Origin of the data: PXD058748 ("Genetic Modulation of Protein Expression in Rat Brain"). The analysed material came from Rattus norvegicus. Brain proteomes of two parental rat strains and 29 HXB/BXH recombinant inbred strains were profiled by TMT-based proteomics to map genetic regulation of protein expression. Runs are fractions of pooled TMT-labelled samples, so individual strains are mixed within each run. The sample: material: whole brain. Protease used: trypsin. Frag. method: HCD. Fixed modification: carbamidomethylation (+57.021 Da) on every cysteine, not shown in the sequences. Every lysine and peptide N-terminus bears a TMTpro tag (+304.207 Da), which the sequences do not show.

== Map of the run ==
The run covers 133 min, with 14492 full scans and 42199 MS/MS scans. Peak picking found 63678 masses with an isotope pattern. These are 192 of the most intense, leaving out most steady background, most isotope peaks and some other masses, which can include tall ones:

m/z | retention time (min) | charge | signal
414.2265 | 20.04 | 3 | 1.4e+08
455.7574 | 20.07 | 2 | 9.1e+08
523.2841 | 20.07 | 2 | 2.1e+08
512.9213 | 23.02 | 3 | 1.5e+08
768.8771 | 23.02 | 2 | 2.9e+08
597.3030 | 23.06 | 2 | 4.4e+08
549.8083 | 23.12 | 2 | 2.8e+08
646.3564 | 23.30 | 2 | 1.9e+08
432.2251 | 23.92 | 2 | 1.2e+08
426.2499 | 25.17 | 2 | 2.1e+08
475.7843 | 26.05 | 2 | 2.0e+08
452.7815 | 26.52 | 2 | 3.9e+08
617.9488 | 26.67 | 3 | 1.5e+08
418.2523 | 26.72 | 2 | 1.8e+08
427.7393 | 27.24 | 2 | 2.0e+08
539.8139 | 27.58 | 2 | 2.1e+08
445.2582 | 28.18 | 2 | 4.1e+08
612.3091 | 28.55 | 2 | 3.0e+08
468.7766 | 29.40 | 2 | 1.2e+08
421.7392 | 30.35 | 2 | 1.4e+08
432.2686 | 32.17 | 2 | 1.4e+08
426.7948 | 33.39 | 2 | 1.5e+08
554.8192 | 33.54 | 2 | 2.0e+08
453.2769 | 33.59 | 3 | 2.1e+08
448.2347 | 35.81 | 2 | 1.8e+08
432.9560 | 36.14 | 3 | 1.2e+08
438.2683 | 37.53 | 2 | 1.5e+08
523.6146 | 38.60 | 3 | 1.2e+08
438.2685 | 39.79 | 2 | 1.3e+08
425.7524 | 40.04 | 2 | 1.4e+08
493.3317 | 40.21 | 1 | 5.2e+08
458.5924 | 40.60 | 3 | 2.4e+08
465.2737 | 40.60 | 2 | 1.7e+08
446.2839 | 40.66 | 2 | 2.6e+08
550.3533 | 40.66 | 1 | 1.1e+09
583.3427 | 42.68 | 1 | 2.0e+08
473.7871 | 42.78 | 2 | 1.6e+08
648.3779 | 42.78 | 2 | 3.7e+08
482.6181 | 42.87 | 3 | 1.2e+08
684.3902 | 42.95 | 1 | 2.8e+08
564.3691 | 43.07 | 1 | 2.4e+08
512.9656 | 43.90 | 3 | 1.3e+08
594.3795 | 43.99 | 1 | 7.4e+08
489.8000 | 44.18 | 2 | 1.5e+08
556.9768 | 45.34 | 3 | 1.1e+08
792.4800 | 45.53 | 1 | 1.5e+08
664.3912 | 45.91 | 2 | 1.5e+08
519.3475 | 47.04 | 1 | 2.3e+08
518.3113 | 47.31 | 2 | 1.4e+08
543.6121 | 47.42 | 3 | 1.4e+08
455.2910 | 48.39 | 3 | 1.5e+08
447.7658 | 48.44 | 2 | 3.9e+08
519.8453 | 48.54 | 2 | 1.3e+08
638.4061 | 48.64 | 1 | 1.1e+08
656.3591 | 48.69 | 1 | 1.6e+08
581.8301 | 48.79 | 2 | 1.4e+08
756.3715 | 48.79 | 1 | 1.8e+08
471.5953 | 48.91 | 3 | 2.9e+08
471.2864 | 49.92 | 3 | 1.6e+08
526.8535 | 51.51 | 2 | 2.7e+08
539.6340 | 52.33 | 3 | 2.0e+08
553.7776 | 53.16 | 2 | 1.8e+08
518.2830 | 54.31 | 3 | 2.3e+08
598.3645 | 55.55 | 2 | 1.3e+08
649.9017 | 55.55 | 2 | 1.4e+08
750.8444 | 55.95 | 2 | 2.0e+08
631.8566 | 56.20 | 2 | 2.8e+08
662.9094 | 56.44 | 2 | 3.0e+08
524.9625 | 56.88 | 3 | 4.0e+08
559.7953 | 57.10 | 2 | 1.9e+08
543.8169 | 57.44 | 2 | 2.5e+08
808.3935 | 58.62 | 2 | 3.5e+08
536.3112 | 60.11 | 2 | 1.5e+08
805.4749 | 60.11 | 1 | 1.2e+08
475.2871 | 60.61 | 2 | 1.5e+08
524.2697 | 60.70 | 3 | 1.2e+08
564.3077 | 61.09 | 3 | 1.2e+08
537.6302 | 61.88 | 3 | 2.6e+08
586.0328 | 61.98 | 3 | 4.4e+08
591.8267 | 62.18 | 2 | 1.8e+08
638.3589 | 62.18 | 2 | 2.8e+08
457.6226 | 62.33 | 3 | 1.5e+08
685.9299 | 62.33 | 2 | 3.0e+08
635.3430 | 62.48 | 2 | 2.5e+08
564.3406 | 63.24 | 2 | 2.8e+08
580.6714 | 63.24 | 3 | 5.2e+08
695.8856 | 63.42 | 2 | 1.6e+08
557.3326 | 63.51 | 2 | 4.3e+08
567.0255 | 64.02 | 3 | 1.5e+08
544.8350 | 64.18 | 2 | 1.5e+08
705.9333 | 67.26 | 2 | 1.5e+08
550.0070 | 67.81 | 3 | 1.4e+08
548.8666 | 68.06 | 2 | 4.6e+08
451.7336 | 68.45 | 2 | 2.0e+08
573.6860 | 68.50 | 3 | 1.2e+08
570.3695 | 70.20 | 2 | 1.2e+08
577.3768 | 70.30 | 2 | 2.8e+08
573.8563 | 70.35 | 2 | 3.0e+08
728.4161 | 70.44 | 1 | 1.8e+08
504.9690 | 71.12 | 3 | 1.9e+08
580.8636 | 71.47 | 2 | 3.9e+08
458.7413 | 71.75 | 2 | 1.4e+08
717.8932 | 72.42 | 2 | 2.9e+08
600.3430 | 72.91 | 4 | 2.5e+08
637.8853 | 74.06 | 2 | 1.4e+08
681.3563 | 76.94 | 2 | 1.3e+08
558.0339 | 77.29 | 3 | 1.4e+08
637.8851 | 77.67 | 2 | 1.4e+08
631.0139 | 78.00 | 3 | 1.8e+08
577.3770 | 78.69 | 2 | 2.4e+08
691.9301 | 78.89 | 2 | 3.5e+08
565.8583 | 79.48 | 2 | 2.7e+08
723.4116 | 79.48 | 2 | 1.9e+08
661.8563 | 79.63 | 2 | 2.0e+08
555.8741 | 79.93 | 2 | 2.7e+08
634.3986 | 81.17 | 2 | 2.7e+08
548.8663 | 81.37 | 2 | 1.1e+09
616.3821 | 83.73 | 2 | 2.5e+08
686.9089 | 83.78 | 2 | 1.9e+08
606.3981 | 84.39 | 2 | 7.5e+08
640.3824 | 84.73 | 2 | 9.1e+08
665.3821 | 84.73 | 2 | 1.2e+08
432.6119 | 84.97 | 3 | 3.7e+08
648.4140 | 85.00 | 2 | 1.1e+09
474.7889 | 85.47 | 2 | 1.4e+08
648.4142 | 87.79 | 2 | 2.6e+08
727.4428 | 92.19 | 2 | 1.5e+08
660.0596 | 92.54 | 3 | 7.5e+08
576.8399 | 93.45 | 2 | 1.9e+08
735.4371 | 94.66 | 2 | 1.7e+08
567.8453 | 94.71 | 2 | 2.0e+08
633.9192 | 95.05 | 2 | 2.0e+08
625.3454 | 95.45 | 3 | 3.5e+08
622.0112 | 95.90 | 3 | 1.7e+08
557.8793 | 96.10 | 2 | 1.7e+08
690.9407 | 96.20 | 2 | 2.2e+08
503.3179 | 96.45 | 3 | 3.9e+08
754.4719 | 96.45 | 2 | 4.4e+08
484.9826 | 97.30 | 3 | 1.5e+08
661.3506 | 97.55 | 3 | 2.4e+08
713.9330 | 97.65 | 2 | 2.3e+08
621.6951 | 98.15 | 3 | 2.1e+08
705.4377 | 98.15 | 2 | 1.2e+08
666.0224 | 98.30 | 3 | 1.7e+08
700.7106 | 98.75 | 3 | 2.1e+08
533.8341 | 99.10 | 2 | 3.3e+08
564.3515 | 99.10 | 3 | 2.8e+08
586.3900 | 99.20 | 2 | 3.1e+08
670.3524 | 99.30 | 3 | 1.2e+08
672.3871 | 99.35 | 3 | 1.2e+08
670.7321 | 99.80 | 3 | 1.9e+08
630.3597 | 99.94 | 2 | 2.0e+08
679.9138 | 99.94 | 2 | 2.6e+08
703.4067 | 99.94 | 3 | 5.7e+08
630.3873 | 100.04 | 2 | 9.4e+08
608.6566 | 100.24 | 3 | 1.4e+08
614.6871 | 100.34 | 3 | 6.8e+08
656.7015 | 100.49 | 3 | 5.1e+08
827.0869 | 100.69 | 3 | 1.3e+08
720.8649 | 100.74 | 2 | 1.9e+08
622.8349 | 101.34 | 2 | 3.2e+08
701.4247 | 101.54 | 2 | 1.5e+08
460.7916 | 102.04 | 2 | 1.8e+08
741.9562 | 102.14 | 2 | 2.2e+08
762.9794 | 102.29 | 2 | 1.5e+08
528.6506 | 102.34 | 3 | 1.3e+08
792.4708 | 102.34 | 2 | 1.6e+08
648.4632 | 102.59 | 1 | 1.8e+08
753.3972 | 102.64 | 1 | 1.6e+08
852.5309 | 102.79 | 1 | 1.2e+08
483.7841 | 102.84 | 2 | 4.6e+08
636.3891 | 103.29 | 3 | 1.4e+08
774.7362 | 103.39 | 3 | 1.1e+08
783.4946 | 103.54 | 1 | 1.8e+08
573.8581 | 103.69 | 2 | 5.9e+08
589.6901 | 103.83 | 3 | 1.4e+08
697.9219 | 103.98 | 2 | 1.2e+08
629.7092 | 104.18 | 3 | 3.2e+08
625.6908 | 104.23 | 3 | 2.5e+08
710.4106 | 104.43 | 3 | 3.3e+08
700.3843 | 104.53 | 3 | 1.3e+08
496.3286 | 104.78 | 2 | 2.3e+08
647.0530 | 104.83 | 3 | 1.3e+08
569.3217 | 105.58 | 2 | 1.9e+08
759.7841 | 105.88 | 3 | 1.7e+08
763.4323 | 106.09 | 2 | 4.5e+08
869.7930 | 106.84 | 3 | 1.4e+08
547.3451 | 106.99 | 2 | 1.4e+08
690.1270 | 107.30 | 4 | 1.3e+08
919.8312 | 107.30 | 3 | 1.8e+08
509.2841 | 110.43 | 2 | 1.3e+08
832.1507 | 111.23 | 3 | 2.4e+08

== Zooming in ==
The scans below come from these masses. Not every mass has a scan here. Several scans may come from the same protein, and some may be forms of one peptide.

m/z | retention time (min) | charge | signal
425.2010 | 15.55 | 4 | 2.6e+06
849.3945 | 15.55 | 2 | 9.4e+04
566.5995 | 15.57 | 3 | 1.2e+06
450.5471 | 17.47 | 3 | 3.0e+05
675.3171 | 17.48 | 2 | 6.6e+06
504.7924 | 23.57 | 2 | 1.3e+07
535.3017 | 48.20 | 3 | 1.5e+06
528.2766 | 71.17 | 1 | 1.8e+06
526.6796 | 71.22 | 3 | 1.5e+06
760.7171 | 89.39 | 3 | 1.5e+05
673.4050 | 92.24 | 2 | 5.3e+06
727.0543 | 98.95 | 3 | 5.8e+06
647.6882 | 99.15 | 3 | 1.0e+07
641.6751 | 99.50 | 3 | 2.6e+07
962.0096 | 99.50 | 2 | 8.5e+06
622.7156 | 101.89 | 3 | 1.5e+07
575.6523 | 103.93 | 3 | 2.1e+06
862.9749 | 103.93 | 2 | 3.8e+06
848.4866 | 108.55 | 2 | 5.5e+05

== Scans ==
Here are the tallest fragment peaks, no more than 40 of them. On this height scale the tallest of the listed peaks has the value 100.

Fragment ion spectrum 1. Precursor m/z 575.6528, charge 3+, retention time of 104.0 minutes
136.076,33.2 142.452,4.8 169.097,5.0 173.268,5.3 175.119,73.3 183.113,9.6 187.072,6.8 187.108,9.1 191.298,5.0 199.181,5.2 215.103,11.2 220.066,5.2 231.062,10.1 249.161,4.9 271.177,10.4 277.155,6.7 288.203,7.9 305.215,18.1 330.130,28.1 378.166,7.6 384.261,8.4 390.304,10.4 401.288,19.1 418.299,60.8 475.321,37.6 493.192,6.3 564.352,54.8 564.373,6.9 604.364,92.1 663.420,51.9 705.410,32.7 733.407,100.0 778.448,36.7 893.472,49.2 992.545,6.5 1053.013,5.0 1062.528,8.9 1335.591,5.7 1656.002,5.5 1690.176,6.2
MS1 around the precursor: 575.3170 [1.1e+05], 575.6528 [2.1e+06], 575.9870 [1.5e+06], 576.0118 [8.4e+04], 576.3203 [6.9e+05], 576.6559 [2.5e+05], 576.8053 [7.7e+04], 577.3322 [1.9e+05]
Leading candidate: LGEEVDDVYLIR
Reliability: very high
Source protein: G-rich sequence factor 1 (Grsf1, A0A8I6G4I5)
Peak annotations: {"immonium Y": 136.076, "y1+": 175.119, "int(GE)": 187.072, "int(VD-CO)": 187.108, "int(VD)": 215.103, "int(DD)": 231.062, "int(YL-CO)": 249.161, "y2-NH3+": 271.177, "int(YL)": 277.155, "y2+": 288.203, "tag ion": 305.215, "int(VDD)": 330.130, "int(DVY)": 378.166, "y3-NH3+": 384.261, "a1+": 390.304, "y3+": 401.288, "b1+": 418.299, "b2+": 475.321, "int(DDVY)": 493.192, "y4+": 564.352, "b3+": 604.364, "y5+": 663.420, "a4+": 705.410, "b4+": 733.407, "y6+": 778.448, "y7+": 893.472, "y8+": 992.545, "b7+": 1062.528}

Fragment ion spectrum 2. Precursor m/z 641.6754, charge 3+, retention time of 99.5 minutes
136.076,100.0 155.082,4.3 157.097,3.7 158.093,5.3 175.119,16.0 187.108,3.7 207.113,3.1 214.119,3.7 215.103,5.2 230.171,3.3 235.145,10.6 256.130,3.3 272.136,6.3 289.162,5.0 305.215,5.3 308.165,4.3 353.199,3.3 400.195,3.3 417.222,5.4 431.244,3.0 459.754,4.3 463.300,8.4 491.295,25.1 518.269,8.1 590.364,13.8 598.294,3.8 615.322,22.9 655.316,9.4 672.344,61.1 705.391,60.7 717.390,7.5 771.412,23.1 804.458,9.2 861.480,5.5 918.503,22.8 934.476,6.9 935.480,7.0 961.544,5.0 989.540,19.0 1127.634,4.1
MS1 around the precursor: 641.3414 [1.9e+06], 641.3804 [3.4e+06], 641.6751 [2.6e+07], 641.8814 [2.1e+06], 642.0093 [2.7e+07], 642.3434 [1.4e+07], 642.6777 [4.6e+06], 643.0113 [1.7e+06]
Leading candidate: WVDVGGAYVGPTQNR
Reliability: very high
Source protein: Amine oxidase [flavin-containing] A (Maoa, P21396)
Peak annotations: {"immonium Y": 136.076, "int(GP)": 155.082, "int(VG)": 157.097, "y1-NH3+": 158.093, "y1+": 175.119, "int(VD-CO)": 187.108, "int(VGG)": 214.119, "int(VD)": 215.103, "int(GPT)": 256.130, "y2-NH3+": 272.136, "y2+": 289.162, "tag ion": 305.215, "y5++": 308.165, "y3-NH3+": 400.195, "y3+": 417.222, "a1+": 463.300, "b1+": 491.295, "y4+": 518.269, "b2+": 590.364, "y5-NH3+": 598.294, "y5+": 615.322, "y6-NH3+": 655.316, "y6+": 672.344, "b3+": 705.391, "y7+": 771.412, "b4+": 804.458, "b5+": 861.480, "b6+": 918.503, "y8+": 934.476, "y8+ isotope": 935.480, "a7+": 961.544, "b7+": 989.540}

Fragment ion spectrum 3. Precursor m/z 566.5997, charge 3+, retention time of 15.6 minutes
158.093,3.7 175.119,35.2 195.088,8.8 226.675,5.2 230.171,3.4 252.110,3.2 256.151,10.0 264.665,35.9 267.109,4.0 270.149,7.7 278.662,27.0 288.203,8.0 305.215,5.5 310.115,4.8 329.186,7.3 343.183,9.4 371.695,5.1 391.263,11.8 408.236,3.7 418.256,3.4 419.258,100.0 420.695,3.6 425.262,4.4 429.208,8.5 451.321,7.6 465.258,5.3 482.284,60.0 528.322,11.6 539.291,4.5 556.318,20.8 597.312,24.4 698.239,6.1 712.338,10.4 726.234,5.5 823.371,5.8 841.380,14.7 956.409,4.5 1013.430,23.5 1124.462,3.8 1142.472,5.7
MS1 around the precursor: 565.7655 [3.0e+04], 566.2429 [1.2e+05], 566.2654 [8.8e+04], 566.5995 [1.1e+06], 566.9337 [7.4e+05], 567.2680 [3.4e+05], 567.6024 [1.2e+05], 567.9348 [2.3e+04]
Leading candidate: NHEGDEDDGHIR
Reliability: very high
Source protein: E3 ubiquitin-protein ligase CHIP (Stub1, A6HD62)
Peak annotations: {"y1-NH3+": 158.093, "y1+": 175.119, "int(GH)": 195.088, "int(HE)": 267.109, "b2-NH3++": 270.149, "b2++": 278.662, "y2+": 288.203, "tag ion": 305.215, "int(DGH)": 310.115, "b3++": 343.183, "b4++": 371.695, "a1+": 391.263, "y3-NH3+": 408.236, "b1+": 419.258, "b5-NH3++": 420.695, "y3+": 425.262, "b5++": 429.208, "y4-NH3+": 465.258, "y4+": 482.284, "a2+": 528.322, "b2-NH3+": 539.291, "b2+": 556.318, "y5+": 597.312, "y6+": 712.338, "y7-H2O+": 823.371, "y7+": 841.380, "y8+": 956.409, "y9+": 1013.430, "y10-H2O+": 1124.462, "y10+": 1142.472}

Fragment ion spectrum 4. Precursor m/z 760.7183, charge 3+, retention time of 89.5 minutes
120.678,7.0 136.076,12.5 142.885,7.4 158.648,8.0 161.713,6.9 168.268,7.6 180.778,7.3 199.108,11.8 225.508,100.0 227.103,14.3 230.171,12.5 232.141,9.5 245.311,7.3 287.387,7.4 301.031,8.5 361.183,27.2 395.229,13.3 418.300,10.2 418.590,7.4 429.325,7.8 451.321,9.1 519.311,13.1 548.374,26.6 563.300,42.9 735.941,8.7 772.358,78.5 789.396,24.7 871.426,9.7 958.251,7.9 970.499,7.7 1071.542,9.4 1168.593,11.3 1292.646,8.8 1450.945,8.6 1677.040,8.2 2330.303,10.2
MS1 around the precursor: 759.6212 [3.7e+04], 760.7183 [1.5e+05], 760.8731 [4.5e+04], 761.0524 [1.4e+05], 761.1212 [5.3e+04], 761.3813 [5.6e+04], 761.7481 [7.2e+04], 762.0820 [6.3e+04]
Leading candidate: EEPEPEPPTVVPQADEGR
Reliability: very high
Source protein: Nonsense-mediated mRNA decay factor (Smg5, E9PU03)
Peak annotations: {"y2+": 232.141, "y3+": 361.183, "int(PPTV)": 395.229, "b2+": 563.300, "y7+": 772.358, "b4+": 789.396, "y8+": 871.426, "y9+": 970.499, "y10+": 1071.542, "y11+": 1168.593}

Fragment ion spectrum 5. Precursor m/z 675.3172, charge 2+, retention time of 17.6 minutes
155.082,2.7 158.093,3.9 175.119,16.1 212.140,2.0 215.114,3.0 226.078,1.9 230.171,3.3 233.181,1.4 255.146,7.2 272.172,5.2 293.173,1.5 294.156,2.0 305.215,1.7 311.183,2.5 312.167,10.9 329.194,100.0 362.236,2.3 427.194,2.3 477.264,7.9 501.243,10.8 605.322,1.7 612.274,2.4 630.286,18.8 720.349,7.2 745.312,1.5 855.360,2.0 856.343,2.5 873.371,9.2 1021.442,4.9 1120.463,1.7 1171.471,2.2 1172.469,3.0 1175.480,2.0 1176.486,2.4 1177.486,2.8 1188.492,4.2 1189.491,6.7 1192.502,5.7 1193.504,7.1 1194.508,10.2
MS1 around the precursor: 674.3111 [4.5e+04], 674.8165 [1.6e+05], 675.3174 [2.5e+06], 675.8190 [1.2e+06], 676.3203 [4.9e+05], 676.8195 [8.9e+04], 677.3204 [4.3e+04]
Leading candidate: GDQDEGDGPR
Reliability: very high
Source protein: PNMA family member 8B (Pnma8b, D3ZQN3)
Peak annotations: {"int(GP)": 155.082, "y1-NH3+": 158.093, "y1+": 175.119, "y2-NH3+": 255.146, "y2+": 272.172, "tag ion": 305.215, "y3-H2O+": 311.183, "y3-NH3+": 312.167, "y3+": 329.194, "b1+": 362.236, "y4-NH3+": 427.194, "b2+": 477.264, "y5+": 501.243, "b3+": 605.322, "y6-H2O+": 612.274, "y6+": 630.286, "b4+": 720.349, "y7+": 745.312, "y8-H2O+": 855.360, "y8-NH3+": 856.343, "y8+": 873.371, "b7+": 1021.442}

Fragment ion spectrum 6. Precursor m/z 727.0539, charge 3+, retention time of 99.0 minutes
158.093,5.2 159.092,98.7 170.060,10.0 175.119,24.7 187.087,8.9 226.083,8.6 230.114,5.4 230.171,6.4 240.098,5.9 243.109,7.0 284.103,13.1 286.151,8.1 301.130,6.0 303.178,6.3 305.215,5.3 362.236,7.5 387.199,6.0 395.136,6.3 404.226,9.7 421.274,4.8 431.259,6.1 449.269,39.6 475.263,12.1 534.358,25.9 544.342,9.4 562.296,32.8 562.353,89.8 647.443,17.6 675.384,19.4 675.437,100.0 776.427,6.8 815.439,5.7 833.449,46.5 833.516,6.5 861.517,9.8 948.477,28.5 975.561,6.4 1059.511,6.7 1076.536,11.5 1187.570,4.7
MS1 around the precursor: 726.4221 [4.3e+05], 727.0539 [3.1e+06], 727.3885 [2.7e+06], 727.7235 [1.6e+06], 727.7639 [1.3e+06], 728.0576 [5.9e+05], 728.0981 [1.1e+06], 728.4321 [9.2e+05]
Leading candidate: GSLLWNQQDGTLSATQR
Reliability: very high
Source protein: ER membrane protein complex subunit 10 (Emc10, Q6AYH6)
Peak annotations: {"y1-NH3+": 158.093, "immonium W": 159.092, "y1+": 175.119, "int(TQ)": 230.114, "int(NQ)": 243.109, "y2-NH3+": 286.151, "int(WN)": 301.130, "y2+": 303.178, "tag ion": 305.215, "b1+": 362.236, "y3-NH3+": 387.199, "y3+": 404.226, "a2+": 421.274, "b2-H2O+": 431.259, "b2+": 449.269, "y4+": 475.263, "a3+": 534.358, "b3-H2O+": 544.342, "y5+": 562.296, "b3+": 562.353, "a4+": 647.443, "y6+": 675.384, "b4+": 675.437, "y7+": 776.427, "y8-H2O+": 815.439, "y8+": 833.449, "a5+": 833.516, "b5+": 861.517, "y9+": 948.477, "b6+": 975.561, "y10-NH3+": 1059.511, "y10+": 1076.536, "y11-NH3+": 1187.570}

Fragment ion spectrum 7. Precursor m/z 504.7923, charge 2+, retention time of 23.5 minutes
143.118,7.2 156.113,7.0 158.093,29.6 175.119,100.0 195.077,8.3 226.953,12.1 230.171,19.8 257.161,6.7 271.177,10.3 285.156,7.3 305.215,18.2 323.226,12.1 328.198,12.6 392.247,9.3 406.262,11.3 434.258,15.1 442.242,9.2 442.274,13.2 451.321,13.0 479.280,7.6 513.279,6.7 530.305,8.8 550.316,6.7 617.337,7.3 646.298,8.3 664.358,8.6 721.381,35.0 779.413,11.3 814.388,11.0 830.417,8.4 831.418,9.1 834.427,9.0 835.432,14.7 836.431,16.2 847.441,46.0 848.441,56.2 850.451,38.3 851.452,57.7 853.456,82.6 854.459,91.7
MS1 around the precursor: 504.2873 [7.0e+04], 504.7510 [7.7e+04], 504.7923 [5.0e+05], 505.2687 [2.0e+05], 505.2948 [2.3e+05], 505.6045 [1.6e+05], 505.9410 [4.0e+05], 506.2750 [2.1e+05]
Leading candidate: SSAGGGLR
Reliability: very high
Source protein: Probable proton-coupled zinc antiporter SLC30A3 (Slc30a3, Q6QIX3)
Peak annotations: {"y1-NH3+": 158.093, "y1+": 175.119, "y2-NH3+": 271.177, "int(GGGL)": 285.156, "tag ion": 305.215, "y3-NH3+": 328.198, "b1+": 392.247, "y5-NH3+": 442.242, "b2+": 479.280, "y6-NH3+": 513.279, "y6+": 530.305, "b3+": 550.316, "y7+": 617.337, "b5+": 664.358, "b6+": 721.381}

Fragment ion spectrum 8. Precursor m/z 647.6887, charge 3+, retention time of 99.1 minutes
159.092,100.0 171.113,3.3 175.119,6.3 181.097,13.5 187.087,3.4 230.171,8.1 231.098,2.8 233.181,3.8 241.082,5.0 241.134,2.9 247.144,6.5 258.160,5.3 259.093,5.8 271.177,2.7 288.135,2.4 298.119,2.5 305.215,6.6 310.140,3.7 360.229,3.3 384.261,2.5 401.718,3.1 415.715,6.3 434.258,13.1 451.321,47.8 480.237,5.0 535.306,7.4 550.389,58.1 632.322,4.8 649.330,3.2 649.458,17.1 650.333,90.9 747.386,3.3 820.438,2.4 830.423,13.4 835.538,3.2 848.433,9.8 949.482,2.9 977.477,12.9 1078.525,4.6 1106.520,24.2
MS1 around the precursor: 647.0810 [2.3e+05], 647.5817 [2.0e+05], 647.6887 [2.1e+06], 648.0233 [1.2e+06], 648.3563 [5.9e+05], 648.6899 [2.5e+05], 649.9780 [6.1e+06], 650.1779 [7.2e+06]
Leading candidate: ETDPTEEWVVK
Reliability: very high
Source protein: Reticulon-3 (Rtn3, Q6RJR6)
Peak annotations: {"immonium W": 159.092, "int(TE)": 231.098, "int(EE-H2O)": 241.082, "int(EE)": 259.093, "tag ion": 305.215, "b1+": 434.258, "y1+": 451.321, "b2+": 535.306, "y2+": 550.389, "b3-H2O+": 632.322, "y3+": 649.458, "b3+": 650.333, "b4+": 747.386, "a5+": 820.438, "b5-H2O+": 830.423, "y4+": 835.538, "b5+": 848.433, "a6+": 949.482, "b6+": 977.477, "a7+": 1078.525, "b7+": 1106.520}

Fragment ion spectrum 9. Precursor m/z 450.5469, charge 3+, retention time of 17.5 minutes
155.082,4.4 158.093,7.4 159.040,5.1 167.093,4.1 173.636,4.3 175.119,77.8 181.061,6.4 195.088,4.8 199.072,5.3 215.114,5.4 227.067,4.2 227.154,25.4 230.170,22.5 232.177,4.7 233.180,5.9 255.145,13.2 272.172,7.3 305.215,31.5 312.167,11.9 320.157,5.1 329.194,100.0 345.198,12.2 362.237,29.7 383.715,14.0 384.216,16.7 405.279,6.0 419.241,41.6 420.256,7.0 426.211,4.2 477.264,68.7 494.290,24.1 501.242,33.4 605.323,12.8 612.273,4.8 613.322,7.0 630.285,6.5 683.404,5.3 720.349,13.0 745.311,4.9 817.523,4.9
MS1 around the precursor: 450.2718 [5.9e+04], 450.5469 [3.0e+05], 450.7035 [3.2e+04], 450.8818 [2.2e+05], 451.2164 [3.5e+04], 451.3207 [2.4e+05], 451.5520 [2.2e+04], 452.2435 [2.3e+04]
The same neutral mass as scan 5, at another charge and at about the same time. Recurring here: that scan's b3+, b4+, y1+, y2+, y3+, y5+, y6+ and y7+.
Leading candidate: GDQDEGDGPR
Reliability: very high
Source protein: PNMA family member 8B (Pnma8b, D3ZQN3)
Peak annotations: {"int(GP)": 155.082, "y1-NH3+": 158.093, "y1+": 175.119, "y2-NH3+": 255.145, "y2+": 272.172, "tag ion": 305.215, "y3-NH3+": 312.167, "y3+": 329.194, "b1+": 362.237, "y4-H2O+": 426.211, "b2+": 477.264, "y5+": 501.242, "b3+": 605.323, "y6-H2O+": 612.273, "y6+": 630.285, "b4+": 720.349, "y7+": 745.311}

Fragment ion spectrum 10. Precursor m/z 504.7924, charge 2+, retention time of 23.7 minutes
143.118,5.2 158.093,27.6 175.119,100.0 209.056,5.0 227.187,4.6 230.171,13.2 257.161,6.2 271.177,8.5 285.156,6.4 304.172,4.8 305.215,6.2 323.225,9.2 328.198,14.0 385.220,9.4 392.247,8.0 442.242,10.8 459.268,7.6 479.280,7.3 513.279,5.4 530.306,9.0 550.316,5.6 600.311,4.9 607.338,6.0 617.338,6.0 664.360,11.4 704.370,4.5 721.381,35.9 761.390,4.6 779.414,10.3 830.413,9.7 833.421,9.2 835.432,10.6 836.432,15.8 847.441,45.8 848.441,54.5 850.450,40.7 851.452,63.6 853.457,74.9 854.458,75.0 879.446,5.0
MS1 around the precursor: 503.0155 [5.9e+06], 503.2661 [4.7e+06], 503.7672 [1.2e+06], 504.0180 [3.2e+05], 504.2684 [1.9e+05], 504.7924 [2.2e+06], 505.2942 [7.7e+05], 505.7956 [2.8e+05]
Same precursor as scan 7 and at about the same time. Shared peaks include scan 7's b1+, b2+, b3+, b5+, b6+, y1+, y6+ and y7+.
Leading candidate: SSAGGGLR
Reliability: very high
Source protein: Probable proton-coupled zinc antiporter SLC30A3 (Slc30a3, Q6QIX3)
Peak annotations: {"y1-NH3+": 158.093, "y1+": 175.119, "y2-NH3+": 271.177, "int(GGGL)": 285.156, "tag ion": 305.215, "y3-NH3+": 328.198, "y4-NH3+": 385.220, "b1+": 392.247, "y5-NH3+": 442.242, "y5+": 459.268, "b2+": 479.280, "y6-NH3+": 513.279, "y6+": 530.306, "b3+": 550.316, "y7-NH3+": 600.311, "b4+": 607.338, "y7+": 617.338, "b5+": 664.360, "b6+": 721.381}

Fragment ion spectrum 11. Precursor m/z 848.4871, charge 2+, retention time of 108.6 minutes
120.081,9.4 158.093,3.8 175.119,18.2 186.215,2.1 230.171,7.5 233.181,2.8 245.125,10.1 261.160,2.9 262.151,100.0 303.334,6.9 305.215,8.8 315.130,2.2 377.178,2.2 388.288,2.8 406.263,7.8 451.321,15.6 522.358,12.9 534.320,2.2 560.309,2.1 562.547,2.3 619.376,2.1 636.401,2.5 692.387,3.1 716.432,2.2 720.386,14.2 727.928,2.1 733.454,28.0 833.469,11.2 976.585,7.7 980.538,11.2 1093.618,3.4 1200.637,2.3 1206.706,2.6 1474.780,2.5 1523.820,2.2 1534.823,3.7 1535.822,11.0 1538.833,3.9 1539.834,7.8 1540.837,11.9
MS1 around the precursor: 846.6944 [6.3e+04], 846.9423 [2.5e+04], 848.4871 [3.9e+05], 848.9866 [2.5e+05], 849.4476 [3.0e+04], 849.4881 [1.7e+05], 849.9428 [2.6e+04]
Leading candidate: TQGELFLLLDSR
Reliability: very high
Source protein: SKI2 subunit of superkiller complex (Skic2, A0ABK0KVJ4)
Peak annotations: {"immonium F": 120.081, "y1-NH3+": 158.093, "y1+": 175.119, "y2-NH3+": 245.125, "int(LF)": 261.160, "y2+": 262.151, "tag ion": 305.215, "int(QGE)": 315.130, "y3+": 377.178, "b1+": 406.263, "b2+": 534.320, "a4+": 692.387, "y6+": 716.432, "b4+": 720.386, "b5+": 833.469, "y8+": 976.585, "b6+": 980.538, "b7+": 1093.618, "b8+": 1206.706}

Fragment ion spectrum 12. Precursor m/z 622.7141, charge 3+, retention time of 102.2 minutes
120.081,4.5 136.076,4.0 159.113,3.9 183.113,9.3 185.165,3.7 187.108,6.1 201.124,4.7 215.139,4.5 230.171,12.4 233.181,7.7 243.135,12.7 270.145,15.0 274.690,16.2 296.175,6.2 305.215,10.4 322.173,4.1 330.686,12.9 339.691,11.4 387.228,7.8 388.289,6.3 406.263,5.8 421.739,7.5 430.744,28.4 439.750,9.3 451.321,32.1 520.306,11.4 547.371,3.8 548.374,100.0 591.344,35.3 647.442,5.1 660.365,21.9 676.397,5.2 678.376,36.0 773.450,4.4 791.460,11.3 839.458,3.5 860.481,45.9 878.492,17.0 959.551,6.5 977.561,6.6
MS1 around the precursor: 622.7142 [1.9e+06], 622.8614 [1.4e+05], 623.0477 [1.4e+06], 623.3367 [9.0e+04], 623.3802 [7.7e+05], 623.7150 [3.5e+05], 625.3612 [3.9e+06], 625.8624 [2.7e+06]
Leading candidate: TNASISVLEVPK
Reliability: very high
Source protein: Signal-induced proliferation-associated 1 like 3 (Sipa1l3, F1LYG2)
Peak annotations: {"int(SV-CO)": 159.113, "int(SI-H2O)": 183.113, "int(SV)": 187.108, "int(SI)": 201.124, "int(LE-CO)": 215.139, "int(LE)": 243.135, "y2++": 274.690, "tag ion": 305.215, "b1+": 406.263, "y1+": 451.321, "b2+": 520.306, "y2+": 548.374, "b3+": 591.344, "y3+": 647.442, "b4-H2O+": 660.365, "b4+": 678.376, "b5-H2O+": 773.450, "b5+": 791.460, "b6-H2O+": 860.481, "b6+": 878.492, "b7-H2O+": 959.551, "b7+": 977.561}

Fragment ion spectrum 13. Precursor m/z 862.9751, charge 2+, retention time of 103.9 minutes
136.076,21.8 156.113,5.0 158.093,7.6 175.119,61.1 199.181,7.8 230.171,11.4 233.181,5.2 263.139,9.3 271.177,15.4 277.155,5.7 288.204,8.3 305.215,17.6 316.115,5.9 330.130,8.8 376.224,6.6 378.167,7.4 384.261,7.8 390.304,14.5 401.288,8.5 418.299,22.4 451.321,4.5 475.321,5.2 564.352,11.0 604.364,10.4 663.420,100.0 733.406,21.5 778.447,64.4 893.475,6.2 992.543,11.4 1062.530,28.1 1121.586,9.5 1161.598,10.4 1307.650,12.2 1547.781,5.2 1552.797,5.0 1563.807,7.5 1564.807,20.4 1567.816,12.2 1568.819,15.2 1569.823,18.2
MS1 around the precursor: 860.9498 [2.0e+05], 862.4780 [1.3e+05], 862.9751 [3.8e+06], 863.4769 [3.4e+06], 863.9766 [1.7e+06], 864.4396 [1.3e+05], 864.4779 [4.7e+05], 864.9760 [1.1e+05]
Same neutral mass as scan 1, at another charge and at about the same time. The peaks in common include scan 1's y1+, y2+, y3+, y4+, y5+, y6+, y7+ and y8+.
Leading candidate: LGEEVDDVYLIR
Reliability: very high
Source protein: G-rich sequence factor 1 (Grsf1, A0A8I6G4I5)
Peak annotations: {"immonium Y": 136.076, "y1-NH3+": 158.093, "y1+": 175.119, "int(VY)": 263.139, "y2-NH3+": 271.177, "int(YL)": 277.155, "y2+": 288.204, "tag ion": 305.215, "int(GEE)": 316.115, "int(VDD)": 330.130, "int(VYL)": 376.224, "int(DVY)": 378.167, "y3-NH3+": 384.261, "a1+": 390.304, "y3+": 401.288, "b1+": 418.299, "b2+": 475.321, "y4+": 564.352, "b3+": 604.364, "y5+": 663.420, "b4+": 733.406, "y6+": 778.447, "y7+": 893.475, "y8+": 992.543, "b7+": 1062.530, "y9+": 1121.586, "b8+": 1161.598, "y11+": 1307.650}

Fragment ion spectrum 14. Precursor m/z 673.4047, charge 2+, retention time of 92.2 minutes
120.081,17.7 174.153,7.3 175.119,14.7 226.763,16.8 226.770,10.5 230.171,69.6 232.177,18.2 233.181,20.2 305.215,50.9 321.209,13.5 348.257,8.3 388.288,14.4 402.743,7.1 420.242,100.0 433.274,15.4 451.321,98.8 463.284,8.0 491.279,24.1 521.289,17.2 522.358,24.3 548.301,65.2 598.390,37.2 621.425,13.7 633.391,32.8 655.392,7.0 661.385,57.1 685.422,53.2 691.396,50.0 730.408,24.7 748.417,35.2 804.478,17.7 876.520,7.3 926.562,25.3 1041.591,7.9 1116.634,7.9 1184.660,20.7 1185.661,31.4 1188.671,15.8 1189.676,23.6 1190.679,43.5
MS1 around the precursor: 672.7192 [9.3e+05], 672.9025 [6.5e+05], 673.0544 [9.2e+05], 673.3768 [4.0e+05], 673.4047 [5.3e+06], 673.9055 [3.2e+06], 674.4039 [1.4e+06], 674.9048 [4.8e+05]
Leading candidate: DAGLSFK
Reliability: very high
Source protein: Pre-mRNA-splicing factor RBM22 (Rbm22, Q4V7D7)
Peak annotations: {"immonium F": 120.081, "tag ion": 305.215, "b1+": 420.242, "y1+": 451.321, "a2+": 463.284, "b2+": 491.279, "b3+": 548.301, "y2+": 598.390, "a4+": 633.391, "b4+": 661.385, "y3+": 685.422, "b5-H2O+": 730.408, "b5+": 748.417, "y6+": 926.562}

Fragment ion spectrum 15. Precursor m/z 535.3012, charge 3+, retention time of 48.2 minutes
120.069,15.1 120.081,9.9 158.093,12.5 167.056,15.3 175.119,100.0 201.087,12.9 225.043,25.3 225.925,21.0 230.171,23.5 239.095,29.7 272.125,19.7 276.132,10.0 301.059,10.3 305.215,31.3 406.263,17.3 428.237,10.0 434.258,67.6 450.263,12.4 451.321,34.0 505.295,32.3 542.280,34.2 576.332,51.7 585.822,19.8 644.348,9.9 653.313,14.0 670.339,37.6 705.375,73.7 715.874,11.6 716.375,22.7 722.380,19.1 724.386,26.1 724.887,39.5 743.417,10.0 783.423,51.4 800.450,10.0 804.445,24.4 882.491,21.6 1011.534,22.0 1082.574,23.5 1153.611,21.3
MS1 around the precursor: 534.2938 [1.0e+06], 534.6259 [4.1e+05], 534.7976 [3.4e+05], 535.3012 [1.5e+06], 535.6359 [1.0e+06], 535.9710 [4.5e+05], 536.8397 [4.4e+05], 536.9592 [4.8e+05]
Leading candidate: EAAEVLQNNRR
Reliability: very high
Source protein: Charged multivesicular body protein 2A (Ube2m, A0A8I5ZYZ8)
Peak annotations: {"y1-NH3+": 158.093, "y1+": 175.119, "int(AE)": 201.087, "int(AAE)": 272.125, "tag ion": 305.215, "a1+": 406.263, "y3-NH3+": 428.237, "b1+": 434.258, "y7++": 450.263, "b2+": 505.295, "y4-NH3+": 542.280, "b3+": 576.332, "y10++": 585.822, "y5-NH3+": 670.339, "b4+": 705.375, "y6-NH3+": 783.423, "y6+": 800.450, "b5+": 804.445, "y7-NH3+": 882.491, "y8-NH3+": 1011.534, "y9-NH3+": 1082.574, "y10-NH3+": 1153.611}

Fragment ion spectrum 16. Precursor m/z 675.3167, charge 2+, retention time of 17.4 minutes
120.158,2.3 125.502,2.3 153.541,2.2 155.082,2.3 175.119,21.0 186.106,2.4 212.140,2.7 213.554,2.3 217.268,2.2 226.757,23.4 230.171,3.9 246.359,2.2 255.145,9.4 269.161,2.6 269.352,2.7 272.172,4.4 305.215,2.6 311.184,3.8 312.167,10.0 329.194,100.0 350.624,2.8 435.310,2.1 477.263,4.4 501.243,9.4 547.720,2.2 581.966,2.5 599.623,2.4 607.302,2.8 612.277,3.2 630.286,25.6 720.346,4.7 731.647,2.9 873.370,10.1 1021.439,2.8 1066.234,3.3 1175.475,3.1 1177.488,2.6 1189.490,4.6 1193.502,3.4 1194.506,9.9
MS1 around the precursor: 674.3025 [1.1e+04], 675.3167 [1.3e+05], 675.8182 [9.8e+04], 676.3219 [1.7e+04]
The same neutral mass as scan 9, in a different charge state and at about the same time. Recurring here: scan 9's b2+, b4+, y1+, y2+, y3+, y5+ and y6+.
Leading candidate: GDQDEGDGPR
Reliability: very high
Source protein: PNMA family member 8B (Pnma8b, D3ZQN3)
Peak annotations: {"int(GP)": 155.082, "y1+": 175.119, "y2-NH3+": 255.145, "y2+": 272.172, "tag ion": 305.215, "y3-H2O+": 311.184, "y3-NH3+": 312.167, "y3+": 329.194, "b2+": 477.263, "y5+": 501.243, "y6-H2O+": 612.277, "y6+": 630.286, "b4+": 720.346, "y8+": 873.370, "b7+": 1021.439}

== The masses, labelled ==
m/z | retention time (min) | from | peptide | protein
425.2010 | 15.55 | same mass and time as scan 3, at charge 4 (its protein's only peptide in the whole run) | NHEGDEDDGHIR | Stub1 (rests on one peptide)
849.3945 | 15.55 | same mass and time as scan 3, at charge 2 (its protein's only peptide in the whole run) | NHEGDEDDGHIR | Stub1 (rests on one peptide)
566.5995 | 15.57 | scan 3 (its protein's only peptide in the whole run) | NHEGDEDDGHIR | Stub1 (rests on one peptide)
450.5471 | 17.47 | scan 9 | GDQDEGDGPR | Pnma8b
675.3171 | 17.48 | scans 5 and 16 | GDQDEGDGPR | Pnma8b
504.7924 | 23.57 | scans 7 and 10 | SSAGGGLR | Slc30a3
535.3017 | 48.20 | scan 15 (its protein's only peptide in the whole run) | EAAEVLQNNRR | Ube2m (rests on one peptide)
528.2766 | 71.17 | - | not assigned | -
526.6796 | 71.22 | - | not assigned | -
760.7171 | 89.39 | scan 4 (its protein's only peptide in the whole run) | EEPEPEPPTVVPQADEGR | Smg5 (rests on one peptide)
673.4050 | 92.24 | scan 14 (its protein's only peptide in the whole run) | DAGLSFK | Rbm22 (rests on one peptide)
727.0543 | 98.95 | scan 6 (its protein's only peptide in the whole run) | GSLLWNQQDGTLSATQR | Emc10 (rests on one peptide)
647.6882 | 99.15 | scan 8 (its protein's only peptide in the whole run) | ETDPTEEWVVK | Rtn3 (rests on one peptide)
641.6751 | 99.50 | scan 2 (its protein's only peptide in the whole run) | WVDVGGAYVGPTQNR | Maoa (rests on one peptide)
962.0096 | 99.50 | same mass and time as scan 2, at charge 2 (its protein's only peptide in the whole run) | WVDVGGAYVGPTQNR | Maoa (rests on one peptide)
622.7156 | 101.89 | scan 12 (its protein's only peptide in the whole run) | TNASISVLEVPK | Sipa1l3 (rests on one peptide)
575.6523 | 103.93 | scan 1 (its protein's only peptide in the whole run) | LGEEVDDVYLIR | Grsf1 (rests on one peptide)
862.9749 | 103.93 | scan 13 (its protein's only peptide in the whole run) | LGEEVDDVYLIR | Grsf1 (rests on one peptide)
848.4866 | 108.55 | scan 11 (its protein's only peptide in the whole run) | TQGELFLLLDSR | Skic2 (rests on one peptide)